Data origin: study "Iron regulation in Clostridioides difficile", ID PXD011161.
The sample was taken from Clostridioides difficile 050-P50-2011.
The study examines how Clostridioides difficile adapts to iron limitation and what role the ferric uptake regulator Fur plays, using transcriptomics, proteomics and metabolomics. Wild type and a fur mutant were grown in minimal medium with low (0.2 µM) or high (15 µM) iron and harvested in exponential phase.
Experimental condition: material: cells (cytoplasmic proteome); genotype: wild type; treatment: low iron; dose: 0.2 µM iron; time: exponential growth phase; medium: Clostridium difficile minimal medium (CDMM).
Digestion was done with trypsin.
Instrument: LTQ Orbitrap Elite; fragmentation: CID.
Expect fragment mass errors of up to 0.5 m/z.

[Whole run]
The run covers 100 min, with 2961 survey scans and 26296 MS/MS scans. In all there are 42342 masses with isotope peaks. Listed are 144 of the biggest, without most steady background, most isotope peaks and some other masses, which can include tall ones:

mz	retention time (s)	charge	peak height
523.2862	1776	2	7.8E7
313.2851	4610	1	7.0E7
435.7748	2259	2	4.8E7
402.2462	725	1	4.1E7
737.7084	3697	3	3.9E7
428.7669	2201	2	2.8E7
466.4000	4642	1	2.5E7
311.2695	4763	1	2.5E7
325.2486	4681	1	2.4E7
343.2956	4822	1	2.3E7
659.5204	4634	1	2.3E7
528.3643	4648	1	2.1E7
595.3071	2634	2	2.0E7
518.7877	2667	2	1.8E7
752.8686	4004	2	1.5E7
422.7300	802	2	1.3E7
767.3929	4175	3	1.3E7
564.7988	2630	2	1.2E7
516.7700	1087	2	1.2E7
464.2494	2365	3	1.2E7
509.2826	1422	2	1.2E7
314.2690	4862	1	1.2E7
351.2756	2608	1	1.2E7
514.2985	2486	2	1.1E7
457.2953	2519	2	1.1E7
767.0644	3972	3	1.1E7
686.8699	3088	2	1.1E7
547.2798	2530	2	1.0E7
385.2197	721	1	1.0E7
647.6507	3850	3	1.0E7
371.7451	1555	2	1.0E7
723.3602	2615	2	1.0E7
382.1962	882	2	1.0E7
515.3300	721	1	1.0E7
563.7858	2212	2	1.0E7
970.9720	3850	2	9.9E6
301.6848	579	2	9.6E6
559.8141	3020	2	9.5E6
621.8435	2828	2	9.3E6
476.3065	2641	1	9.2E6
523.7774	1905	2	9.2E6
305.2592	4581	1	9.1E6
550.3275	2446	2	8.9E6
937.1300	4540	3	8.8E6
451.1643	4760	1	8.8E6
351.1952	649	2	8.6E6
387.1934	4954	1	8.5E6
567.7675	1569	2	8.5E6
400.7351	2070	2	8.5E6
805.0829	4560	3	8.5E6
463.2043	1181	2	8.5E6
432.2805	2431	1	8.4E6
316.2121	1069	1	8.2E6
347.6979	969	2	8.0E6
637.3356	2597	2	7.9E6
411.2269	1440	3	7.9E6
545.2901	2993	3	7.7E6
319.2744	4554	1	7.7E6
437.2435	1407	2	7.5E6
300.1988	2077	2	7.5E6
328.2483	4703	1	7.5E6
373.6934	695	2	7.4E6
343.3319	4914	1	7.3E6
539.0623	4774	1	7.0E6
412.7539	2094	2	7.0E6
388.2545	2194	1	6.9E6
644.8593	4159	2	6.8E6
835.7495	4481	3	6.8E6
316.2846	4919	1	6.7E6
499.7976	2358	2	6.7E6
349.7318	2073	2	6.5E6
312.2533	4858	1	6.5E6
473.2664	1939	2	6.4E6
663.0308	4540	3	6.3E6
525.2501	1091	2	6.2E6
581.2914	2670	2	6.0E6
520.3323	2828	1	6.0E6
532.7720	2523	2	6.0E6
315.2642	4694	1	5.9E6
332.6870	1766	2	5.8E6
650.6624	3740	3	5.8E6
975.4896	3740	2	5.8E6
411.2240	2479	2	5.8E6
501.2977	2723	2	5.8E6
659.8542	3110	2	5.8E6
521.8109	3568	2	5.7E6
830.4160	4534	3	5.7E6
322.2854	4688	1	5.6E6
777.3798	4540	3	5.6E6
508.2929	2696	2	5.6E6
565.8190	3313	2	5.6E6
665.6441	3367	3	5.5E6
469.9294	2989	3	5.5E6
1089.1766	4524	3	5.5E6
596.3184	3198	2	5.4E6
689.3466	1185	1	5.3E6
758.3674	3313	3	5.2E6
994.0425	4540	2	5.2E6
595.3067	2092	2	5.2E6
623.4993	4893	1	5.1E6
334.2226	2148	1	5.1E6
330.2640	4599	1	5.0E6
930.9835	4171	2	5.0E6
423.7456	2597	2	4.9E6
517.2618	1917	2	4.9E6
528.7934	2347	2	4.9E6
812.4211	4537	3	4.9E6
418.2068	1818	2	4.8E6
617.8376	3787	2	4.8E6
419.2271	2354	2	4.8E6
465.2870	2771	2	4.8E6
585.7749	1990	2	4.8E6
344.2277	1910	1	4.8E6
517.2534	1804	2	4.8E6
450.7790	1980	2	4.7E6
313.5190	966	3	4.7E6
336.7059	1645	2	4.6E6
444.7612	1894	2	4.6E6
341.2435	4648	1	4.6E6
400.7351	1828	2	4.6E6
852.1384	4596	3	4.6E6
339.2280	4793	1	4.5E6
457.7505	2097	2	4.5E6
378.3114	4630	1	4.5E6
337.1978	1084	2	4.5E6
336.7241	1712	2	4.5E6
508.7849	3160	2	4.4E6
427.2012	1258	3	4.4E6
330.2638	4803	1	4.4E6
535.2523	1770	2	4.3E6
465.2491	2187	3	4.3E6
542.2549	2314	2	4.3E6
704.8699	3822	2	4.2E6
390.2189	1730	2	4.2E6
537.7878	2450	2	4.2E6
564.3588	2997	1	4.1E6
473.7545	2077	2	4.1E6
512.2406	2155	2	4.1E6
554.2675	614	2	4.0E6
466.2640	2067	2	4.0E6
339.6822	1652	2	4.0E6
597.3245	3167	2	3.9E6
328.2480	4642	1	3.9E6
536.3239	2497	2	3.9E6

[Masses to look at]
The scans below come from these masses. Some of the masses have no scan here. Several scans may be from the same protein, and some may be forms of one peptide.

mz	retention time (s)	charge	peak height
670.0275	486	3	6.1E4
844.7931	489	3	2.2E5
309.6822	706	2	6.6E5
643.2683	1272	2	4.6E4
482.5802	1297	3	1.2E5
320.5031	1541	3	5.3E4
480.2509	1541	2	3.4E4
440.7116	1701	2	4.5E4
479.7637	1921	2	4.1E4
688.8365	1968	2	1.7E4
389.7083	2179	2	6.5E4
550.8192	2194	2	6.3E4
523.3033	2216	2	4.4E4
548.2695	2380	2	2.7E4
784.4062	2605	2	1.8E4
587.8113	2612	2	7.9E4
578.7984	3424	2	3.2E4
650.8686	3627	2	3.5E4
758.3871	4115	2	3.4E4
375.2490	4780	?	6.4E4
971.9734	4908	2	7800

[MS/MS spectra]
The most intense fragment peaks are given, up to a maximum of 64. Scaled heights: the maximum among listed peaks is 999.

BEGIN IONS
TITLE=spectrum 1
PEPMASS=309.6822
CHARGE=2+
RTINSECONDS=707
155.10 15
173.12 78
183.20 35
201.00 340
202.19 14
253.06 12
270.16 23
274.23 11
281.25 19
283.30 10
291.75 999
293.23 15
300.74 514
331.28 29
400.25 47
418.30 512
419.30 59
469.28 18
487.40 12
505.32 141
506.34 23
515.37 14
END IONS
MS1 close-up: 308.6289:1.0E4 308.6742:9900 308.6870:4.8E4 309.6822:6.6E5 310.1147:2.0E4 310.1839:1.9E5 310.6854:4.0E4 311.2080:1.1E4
Putative peptide: none found

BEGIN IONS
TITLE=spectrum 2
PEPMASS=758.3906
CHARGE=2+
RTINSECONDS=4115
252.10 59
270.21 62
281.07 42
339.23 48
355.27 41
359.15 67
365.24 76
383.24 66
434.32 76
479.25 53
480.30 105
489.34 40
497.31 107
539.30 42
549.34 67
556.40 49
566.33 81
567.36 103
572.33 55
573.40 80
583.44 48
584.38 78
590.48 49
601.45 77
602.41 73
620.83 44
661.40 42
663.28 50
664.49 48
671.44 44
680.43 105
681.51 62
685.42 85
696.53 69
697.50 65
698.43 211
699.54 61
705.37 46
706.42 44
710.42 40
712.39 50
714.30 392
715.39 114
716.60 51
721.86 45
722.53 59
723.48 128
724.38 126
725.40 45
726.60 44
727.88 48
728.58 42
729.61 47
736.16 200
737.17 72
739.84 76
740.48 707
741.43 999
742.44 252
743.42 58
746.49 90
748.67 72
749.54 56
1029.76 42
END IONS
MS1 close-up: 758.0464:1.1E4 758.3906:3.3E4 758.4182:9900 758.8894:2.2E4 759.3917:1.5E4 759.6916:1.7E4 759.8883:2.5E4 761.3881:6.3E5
Putative peptide: no reliable match

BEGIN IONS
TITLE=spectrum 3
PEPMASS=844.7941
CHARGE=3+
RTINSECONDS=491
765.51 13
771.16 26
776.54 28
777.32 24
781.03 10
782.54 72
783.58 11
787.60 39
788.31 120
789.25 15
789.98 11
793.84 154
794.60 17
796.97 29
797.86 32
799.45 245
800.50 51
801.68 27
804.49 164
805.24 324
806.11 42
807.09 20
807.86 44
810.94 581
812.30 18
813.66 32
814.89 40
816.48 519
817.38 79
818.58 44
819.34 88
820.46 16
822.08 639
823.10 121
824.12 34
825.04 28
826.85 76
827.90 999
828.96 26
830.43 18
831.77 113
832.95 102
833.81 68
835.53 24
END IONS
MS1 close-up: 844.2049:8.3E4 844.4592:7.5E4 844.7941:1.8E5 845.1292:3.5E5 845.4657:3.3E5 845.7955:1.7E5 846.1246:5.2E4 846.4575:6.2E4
Putative peptide: no reliable match

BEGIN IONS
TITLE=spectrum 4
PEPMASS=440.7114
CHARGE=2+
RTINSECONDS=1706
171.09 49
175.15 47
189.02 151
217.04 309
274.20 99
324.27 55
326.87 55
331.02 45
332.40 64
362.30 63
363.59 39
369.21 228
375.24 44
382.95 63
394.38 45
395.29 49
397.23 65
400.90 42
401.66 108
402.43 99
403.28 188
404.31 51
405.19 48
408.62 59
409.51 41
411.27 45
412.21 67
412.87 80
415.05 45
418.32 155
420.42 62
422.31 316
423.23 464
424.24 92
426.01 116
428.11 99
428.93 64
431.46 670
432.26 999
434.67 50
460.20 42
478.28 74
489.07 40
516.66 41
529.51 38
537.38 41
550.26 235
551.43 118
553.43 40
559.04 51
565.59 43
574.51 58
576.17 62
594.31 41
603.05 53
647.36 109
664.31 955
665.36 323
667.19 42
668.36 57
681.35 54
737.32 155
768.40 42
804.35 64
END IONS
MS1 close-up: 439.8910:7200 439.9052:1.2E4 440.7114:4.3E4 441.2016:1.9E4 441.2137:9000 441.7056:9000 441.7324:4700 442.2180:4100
Putative peptide: SENFEVR (confidence 99%)
From: Coenzyme F420-0:L-glutamate ligase (BN1095_310042, A0A031WE94)
Identified fragments: 175.15 is y1, 189.02 is a2, 217.04 is b2, 274.20 is y2, 331.02 is b3, 403.28 is y3, 404.31 is y3 iso1, 431.46 is prec-H2O++, 460.20 is b4-H2O, 478.28 is b4, 550.26 is y4, 647.36 is y5-NH3, 664.31 is y5, 665.36 is y5 iso1

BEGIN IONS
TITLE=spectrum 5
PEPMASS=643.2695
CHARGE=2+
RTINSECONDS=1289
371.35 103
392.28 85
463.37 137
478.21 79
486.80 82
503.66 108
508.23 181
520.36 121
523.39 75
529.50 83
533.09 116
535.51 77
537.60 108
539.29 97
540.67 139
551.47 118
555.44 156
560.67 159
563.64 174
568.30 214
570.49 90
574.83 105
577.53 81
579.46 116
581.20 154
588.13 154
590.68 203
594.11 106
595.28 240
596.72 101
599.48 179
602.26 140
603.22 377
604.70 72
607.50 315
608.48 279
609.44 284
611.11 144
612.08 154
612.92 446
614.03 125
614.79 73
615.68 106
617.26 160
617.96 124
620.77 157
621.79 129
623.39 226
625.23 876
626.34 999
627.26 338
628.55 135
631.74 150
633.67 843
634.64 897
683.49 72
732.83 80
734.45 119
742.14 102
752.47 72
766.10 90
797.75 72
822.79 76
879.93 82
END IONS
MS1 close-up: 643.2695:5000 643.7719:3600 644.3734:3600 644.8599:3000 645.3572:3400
Putative peptide: none found

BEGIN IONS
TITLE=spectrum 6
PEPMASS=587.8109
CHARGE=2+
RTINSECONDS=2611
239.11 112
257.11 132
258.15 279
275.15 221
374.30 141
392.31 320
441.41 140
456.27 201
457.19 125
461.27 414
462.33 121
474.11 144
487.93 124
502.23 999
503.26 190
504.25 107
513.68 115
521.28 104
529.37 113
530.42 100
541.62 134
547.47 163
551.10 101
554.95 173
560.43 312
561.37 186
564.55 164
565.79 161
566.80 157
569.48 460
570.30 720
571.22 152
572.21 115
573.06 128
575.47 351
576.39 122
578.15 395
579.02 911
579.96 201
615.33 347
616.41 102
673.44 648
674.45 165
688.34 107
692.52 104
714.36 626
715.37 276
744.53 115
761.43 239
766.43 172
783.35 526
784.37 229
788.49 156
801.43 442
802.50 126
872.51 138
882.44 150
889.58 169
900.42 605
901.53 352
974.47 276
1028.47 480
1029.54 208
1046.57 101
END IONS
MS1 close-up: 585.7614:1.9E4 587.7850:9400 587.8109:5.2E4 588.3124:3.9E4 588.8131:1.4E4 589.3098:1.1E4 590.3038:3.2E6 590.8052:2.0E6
Putative peptide: no peptide assigned

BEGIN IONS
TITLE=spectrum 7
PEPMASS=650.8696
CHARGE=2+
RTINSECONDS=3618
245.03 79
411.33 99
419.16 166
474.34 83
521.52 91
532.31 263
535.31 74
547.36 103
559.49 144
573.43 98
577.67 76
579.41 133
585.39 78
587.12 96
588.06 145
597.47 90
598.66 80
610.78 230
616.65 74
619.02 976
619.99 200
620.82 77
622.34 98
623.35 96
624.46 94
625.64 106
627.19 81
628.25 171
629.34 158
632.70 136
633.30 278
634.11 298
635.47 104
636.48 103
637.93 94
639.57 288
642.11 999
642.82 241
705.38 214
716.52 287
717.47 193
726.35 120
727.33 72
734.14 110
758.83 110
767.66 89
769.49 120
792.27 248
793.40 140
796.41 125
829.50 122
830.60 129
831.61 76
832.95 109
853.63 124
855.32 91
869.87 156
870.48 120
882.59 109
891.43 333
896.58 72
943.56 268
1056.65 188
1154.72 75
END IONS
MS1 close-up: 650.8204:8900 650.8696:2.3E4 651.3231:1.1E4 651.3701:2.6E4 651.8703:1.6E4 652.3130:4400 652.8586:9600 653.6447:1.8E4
Putative peptide: M[Oxidation]PLNLAILGTNK (confidence 99%)
From: Lysophospholipase (SAMEA1710456_02649, A0AAX3H6U2)
Identified fragments: 245.03 is b2, 419.16 is y4, 532.31 is y5, 585.39 is b5, 642.11 is prec-H2O++, 716.52 is y7, 769.49 is b7, 829.50 is y8, 882.59 is b8, 943.56 is y9, 1056.65 is y10, 1154.72 is b11

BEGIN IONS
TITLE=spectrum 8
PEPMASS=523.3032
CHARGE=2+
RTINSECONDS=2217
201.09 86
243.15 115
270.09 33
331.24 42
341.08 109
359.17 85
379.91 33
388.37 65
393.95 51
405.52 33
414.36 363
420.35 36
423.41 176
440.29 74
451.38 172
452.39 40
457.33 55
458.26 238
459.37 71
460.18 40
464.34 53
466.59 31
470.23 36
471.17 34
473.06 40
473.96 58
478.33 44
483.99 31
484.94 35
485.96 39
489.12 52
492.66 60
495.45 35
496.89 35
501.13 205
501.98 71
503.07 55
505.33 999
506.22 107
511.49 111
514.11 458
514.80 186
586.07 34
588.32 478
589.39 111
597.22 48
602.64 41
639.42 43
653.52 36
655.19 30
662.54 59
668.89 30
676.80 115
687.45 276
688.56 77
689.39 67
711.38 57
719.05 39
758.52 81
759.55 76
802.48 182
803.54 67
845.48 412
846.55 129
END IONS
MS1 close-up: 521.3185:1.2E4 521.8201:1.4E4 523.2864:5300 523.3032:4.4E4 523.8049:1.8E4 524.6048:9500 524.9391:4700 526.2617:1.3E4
Putative peptide: VTSAVSLNVR (confidence 99%)
From: SH3-domain-containing protein (pgdS, A0AB74QZ35)
Identified fragments: 201.09 is b2, 270.09 is b3-H2O, 331.24 is a4, 341.08 is b4-H2O, 359.17 is b4, 414.36 is y8-H2O++, 423.41 is y8++, 440.29 is b5-H2O, 458.26 is b5, 459.37 is b5 iso1, 514.11 is prec-H2O++, 588.32 is y5, 589.39 is y5 iso1, 687.45 is y6, 688.56 is y6 iso1, 758.52 is y7, 845.48 is y8, 846.55 is y8 iso1

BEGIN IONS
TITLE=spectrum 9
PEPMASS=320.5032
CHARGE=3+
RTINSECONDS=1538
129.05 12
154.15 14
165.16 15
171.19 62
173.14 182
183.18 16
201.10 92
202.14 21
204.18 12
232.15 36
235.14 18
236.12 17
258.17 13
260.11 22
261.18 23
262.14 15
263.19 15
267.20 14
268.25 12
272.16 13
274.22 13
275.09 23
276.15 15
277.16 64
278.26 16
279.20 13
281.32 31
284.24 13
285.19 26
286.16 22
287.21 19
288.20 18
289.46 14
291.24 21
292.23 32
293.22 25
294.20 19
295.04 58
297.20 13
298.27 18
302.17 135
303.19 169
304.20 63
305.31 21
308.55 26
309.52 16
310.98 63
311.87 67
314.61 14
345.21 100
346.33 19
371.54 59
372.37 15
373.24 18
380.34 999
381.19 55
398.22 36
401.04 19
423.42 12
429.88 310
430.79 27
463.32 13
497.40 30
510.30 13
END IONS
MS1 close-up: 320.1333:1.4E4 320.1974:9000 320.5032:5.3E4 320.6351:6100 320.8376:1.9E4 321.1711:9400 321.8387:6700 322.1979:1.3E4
Putative peptide: TVDFVNHK (confidence 98%)
From: Glucose-6-phosphate isomerase (pgi, Q180C9)
Identified fragments: 173.14 is a2, 201.10 is b2, 380.34 is y6++, 398.22 is y3, 429.88 is y7++, 497.40 is y4

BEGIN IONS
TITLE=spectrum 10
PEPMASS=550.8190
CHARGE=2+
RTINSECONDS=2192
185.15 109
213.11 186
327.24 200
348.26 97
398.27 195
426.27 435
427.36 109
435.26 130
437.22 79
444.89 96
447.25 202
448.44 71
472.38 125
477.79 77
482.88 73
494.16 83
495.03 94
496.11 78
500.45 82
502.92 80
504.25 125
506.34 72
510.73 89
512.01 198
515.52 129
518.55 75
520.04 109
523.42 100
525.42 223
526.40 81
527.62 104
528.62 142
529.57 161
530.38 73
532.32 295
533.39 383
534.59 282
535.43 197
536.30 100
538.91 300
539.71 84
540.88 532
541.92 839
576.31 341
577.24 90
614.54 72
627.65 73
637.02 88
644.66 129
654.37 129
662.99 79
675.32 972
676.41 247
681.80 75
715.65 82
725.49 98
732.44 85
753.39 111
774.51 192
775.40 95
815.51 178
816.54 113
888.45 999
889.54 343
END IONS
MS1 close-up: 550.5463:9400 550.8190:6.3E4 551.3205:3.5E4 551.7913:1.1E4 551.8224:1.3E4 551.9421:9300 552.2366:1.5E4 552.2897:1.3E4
Putative peptide: IVNVVEVNSK (confidence 99%)
From: Cellulose synthase catalytic subunit (bcsA, A0AB74Q8L6)
Identified fragments: 185.15 is a2, 213.11 is b2, 327.24 is b3, 348.26 is y3, 398.27 is a4, 426.27 is b4, 427.36 is b4 iso1, 444.89 is y8++, 447.25 is y4, 448.44 is y4 iso1, 525.42 is b5, 526.40 is b5 iso1, 541.92 is prec-H2O++, 576.31 is y5, 577.24 is y5 iso1, 654.37 is b6, 675.32 is y6, 676.41 is y6 iso1, 725.49 is a7, 753.39 is b7, 774.51 is y7, 775.40 is y7 iso1, 888.45 is y8, 889.54 is y8 iso1

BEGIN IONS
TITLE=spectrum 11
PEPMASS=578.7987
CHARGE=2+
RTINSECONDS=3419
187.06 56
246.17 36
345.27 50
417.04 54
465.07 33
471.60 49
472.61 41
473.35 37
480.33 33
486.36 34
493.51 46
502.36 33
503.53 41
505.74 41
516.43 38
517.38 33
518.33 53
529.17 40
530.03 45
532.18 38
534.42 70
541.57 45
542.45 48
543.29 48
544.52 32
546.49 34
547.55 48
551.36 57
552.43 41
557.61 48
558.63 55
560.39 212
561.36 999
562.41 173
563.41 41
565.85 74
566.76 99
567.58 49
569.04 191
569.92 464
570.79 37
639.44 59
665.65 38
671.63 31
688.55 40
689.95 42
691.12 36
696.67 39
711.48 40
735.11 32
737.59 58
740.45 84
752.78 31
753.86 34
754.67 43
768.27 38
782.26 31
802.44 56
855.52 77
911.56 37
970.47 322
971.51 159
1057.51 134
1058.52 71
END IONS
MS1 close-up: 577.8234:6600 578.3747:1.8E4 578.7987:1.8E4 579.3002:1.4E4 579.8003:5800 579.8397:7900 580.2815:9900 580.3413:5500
Putative peptide: VSDDTFFVVK (confidence 99%)
From: FAD:protein FMN transferase (apbE, A0AB74R2J5)
Identified fragments: 187.06 is b2, 246.17 is y2, 345.27 is y3, 518.33 is b5, 569.92 is prec-H2O++, 639.44 is y5, 740.45 is y6, 855.52 is y7, 911.56 is b8, 970.47 is y8, 971.51 is y8 iso1, 1057.51 is y9, 1058.52 is y9 iso1

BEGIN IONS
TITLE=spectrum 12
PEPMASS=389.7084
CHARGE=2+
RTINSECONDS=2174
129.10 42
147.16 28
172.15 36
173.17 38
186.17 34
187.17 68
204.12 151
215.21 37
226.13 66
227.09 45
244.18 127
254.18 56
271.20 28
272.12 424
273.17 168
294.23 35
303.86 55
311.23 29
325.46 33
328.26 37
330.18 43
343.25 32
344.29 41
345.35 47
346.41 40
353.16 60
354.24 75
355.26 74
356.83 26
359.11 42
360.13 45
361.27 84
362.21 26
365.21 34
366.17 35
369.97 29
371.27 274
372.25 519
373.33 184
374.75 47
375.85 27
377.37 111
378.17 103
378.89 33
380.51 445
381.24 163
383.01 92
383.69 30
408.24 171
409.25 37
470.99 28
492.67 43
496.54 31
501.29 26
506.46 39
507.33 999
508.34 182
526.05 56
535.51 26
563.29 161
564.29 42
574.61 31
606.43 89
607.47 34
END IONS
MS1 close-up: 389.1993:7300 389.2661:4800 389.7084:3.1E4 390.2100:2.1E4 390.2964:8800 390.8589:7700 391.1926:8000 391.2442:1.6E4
Putative peptide: DGVVNFK (confidence 98%)
From: Lysophospholipase (SAMEA1710456_02649, A0AAX3H6U2)
Identified fragments: 129.10 is y1-H2O, 147.16 is y1, 173.17 is b2, 244.18 is a3, 272.12 is b3, 294.23 is y2, 371.27 is b4, 380.51 is prec-H2O++, 408.24 is y3, 409.25 is y3 iso1, 507.33 is y4, 508.34 is y4 iso1, 606.43 is y5, 607.47 is y5 iso1

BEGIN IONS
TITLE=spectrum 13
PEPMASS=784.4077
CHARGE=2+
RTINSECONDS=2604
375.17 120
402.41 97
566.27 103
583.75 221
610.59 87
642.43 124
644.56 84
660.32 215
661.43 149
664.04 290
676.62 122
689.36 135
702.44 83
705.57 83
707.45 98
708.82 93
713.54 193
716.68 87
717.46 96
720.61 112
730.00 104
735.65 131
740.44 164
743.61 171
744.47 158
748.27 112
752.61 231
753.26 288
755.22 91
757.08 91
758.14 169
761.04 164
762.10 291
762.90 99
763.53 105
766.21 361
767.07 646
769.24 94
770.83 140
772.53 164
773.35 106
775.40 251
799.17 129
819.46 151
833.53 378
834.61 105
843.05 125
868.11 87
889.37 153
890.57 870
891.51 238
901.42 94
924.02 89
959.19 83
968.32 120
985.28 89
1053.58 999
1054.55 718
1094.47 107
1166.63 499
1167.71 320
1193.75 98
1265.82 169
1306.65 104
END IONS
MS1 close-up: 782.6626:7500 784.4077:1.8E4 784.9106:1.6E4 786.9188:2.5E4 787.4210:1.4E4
Putative peptide: TNSVIYGGSNTVISR (confidence 99%)
From: Cellulose synthase catalytic subunit (bcsA, A0AB74Q8L6)
Identified fragments: 375.17 is y3, 402.41 is b4, 660.32 is b6-H2O, 689.36 is y6, 707.45 is a7, 717.46 is b7-H2O, 833.53 is y8, 834.61 is y8 iso1, 890.57 is y9, 891.51 is y9 iso1, 1053.58 is y10, 1054.55 is y10 iso1, 1166.63 is y11, 1167.71 is y11 iso1, 1193.75 is b12, 1265.82 is y12, 1306.65 is b13

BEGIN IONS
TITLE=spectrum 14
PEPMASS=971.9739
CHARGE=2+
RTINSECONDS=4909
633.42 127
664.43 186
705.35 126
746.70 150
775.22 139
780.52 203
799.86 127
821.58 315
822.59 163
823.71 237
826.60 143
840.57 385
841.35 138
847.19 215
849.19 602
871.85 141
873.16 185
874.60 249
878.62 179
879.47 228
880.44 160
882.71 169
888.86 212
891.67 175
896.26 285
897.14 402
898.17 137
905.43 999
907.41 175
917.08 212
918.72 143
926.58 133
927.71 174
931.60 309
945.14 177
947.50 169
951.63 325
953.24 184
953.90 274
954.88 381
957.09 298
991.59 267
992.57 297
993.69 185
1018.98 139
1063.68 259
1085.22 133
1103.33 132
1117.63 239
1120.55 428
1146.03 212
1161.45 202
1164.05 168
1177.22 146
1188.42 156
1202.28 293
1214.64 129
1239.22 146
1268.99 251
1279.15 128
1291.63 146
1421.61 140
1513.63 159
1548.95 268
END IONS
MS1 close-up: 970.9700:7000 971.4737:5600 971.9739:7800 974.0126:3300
Putative peptide: no peptide assigned

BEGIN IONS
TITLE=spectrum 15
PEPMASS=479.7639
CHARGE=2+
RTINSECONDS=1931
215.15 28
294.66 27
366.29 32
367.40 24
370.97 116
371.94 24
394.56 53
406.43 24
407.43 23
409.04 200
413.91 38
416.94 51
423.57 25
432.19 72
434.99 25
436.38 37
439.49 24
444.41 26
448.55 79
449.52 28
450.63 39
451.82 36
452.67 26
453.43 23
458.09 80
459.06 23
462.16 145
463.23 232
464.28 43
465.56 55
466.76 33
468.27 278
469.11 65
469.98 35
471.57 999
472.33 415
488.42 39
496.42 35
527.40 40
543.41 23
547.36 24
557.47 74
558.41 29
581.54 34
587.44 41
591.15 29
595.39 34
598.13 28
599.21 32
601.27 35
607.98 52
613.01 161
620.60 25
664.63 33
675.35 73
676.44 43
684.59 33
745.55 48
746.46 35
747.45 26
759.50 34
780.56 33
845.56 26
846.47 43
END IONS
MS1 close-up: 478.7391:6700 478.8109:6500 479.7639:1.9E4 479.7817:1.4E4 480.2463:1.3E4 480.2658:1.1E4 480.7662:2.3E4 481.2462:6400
Putative peptide: IGIQDPTSK (confidence 95%)
From: FAD:protein FMN transferase (apbE, A0AB74R2J5)
Identified fragments: 432.19 is y4, 527.40 is b5, 547.36 is y5, 675.35 is y6

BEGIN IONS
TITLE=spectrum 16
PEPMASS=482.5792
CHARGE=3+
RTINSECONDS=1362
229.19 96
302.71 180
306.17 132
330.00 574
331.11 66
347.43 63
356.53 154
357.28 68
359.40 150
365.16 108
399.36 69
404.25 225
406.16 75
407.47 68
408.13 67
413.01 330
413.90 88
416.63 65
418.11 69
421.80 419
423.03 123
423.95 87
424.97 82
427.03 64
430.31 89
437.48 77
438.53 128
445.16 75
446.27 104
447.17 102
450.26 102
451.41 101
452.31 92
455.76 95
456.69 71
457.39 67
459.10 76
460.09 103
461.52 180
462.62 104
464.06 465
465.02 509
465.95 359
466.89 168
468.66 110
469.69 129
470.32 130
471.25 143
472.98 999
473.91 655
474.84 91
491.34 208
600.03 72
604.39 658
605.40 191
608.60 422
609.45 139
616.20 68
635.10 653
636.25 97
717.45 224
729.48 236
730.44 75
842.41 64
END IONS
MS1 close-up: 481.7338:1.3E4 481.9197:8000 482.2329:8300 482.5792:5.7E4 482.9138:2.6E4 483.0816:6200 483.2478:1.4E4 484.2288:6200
Putative peptide: QKGDNDAIISQEK (confidence 95%)
From: Lysophospholipase (SAMEA1710456_02649, A0AAX3H6U2)
Identified fragments: 229.19 is a2, 302.71 is y5++, 330.00 is b6++, 359.40 is y6++, 365.16 is b7++, 404.25 is y3, 421.80 is b8++, 491.34 is y4, 604.39 is y5, 605.40 is y5 iso1, 717.45 is y6, 729.48 is b7, 730.44 is b7 iso1, 842.41 is b8

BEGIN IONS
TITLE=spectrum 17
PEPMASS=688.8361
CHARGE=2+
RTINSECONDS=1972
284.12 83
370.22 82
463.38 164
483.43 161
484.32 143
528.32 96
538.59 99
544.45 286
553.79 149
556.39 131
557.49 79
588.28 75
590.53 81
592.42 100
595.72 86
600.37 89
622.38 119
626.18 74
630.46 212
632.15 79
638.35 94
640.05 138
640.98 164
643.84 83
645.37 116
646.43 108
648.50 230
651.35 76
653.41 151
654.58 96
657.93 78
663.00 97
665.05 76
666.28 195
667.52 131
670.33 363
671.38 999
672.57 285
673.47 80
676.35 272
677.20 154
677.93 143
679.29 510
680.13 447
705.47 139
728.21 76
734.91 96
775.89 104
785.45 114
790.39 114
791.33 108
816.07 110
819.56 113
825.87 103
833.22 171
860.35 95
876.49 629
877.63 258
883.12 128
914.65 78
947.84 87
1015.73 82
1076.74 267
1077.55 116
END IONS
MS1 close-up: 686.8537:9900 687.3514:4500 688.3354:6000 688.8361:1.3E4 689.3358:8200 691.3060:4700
Putative peptide: NGESIGNIETTNK (confidence 99%)
From: FAD:protein FMN transferase (apbE, A0AB74R2J5)
Identified fragments: 284.12 is b3-NH3, 370.22 is b4-H2O, 463.38 is y4, 483.43 is b5-H2O, 592.42 is y5, 632.15 is y12++, 705.47 is y6, 785.45 is b8, 819.56 is y7, 876.49 is y8, 877.63 is y8 iso1, 914.65 is b9, 1015.73 is b10, 1076.74 is y10, 1077.55 is y10 iso1

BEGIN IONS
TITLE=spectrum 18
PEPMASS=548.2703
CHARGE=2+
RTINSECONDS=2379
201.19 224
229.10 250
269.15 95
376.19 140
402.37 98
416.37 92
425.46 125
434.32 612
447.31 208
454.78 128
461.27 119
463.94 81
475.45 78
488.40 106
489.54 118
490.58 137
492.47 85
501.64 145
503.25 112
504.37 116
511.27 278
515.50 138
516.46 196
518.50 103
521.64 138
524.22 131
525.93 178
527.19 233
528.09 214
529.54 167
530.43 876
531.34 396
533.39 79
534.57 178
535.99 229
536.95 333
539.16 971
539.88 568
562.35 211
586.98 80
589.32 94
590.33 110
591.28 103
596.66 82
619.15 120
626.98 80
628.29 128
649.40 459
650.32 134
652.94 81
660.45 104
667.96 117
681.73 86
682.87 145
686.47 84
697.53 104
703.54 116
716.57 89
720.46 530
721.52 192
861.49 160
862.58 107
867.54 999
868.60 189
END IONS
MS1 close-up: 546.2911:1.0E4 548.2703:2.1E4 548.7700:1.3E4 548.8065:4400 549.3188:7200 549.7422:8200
Putative peptide: DIFASTNEAK (confidence 99%)
From: UvrABC system protein A (uvrA, Q180Q9)
Identified fragments: 201.19 is a2 or y2-NH3, 229.10 is b2, 376.19 is b3, 434.32 is y8++, 447.31 is b4, 461.27 is y4, 539.16 is prec-H2O++, 562.35 is y5, 649.40 is y6, 650.32 is y6 iso1, 720.46 is y7, 721.52 is y7 iso1, 867.54 is y8, 868.60 is y8 iso1

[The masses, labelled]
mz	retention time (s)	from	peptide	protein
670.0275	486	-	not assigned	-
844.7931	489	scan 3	not assigned	-
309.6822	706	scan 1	not assigned	-
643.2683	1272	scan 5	not assigned	-
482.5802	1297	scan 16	QKGDNDAIISQEK	Lysophospholipase (A0AAX3H6U2)
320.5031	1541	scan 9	TVDFVNHK	pgi
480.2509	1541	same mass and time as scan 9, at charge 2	TVDFVNHK	pgi
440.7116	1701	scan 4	SENFEVR	Coenzyme F420-0:L-glutamate ligase (A0A031WE94)
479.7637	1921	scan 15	IGIQDPTSK	apbE
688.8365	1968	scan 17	NGESIGNIETTNK	apbE
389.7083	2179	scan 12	DGVVNFK	Lysophospholipase (A0AAX3H6U2)
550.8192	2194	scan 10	IVNVVEVNSK	bcsA
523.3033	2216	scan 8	VTSAVSLNVR	pgdS
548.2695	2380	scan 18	DIFASTNEAK	uvrA
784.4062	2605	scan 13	TNSVIYGGSNTVISR	bcsA
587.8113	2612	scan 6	not assigned	-
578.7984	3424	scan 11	VSDDTFFVVK	apbE
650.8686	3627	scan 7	M[Oxidation]PLNLAILGTNK	Lysophospholipase (A0AAX3H6U2)
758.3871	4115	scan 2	not assigned	-
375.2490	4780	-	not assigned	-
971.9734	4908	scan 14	not assigned	-

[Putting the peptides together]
- Scans 7, 12 and 16: 3 peptides of Lysophospholipase (SAMEA1710456_02649, A0AAX3H6U2). These scans cover residues 141-152, 218-224 and 256-268 of its 285 residues.
- Scans 10 and 13: 2 peptides of Cellulose synthase catalytic subunit (bcsA, A0AB74Q8L6). These scans cover residues 245-259 and 581-590 of its 768 residues.
- Scans 11, 15 and 17: 3 peptides of FAD:protein FMN transferase (apbE, A0AB74R2J5). These scans cover residues 96-105 and 222-243 of its 352 residues.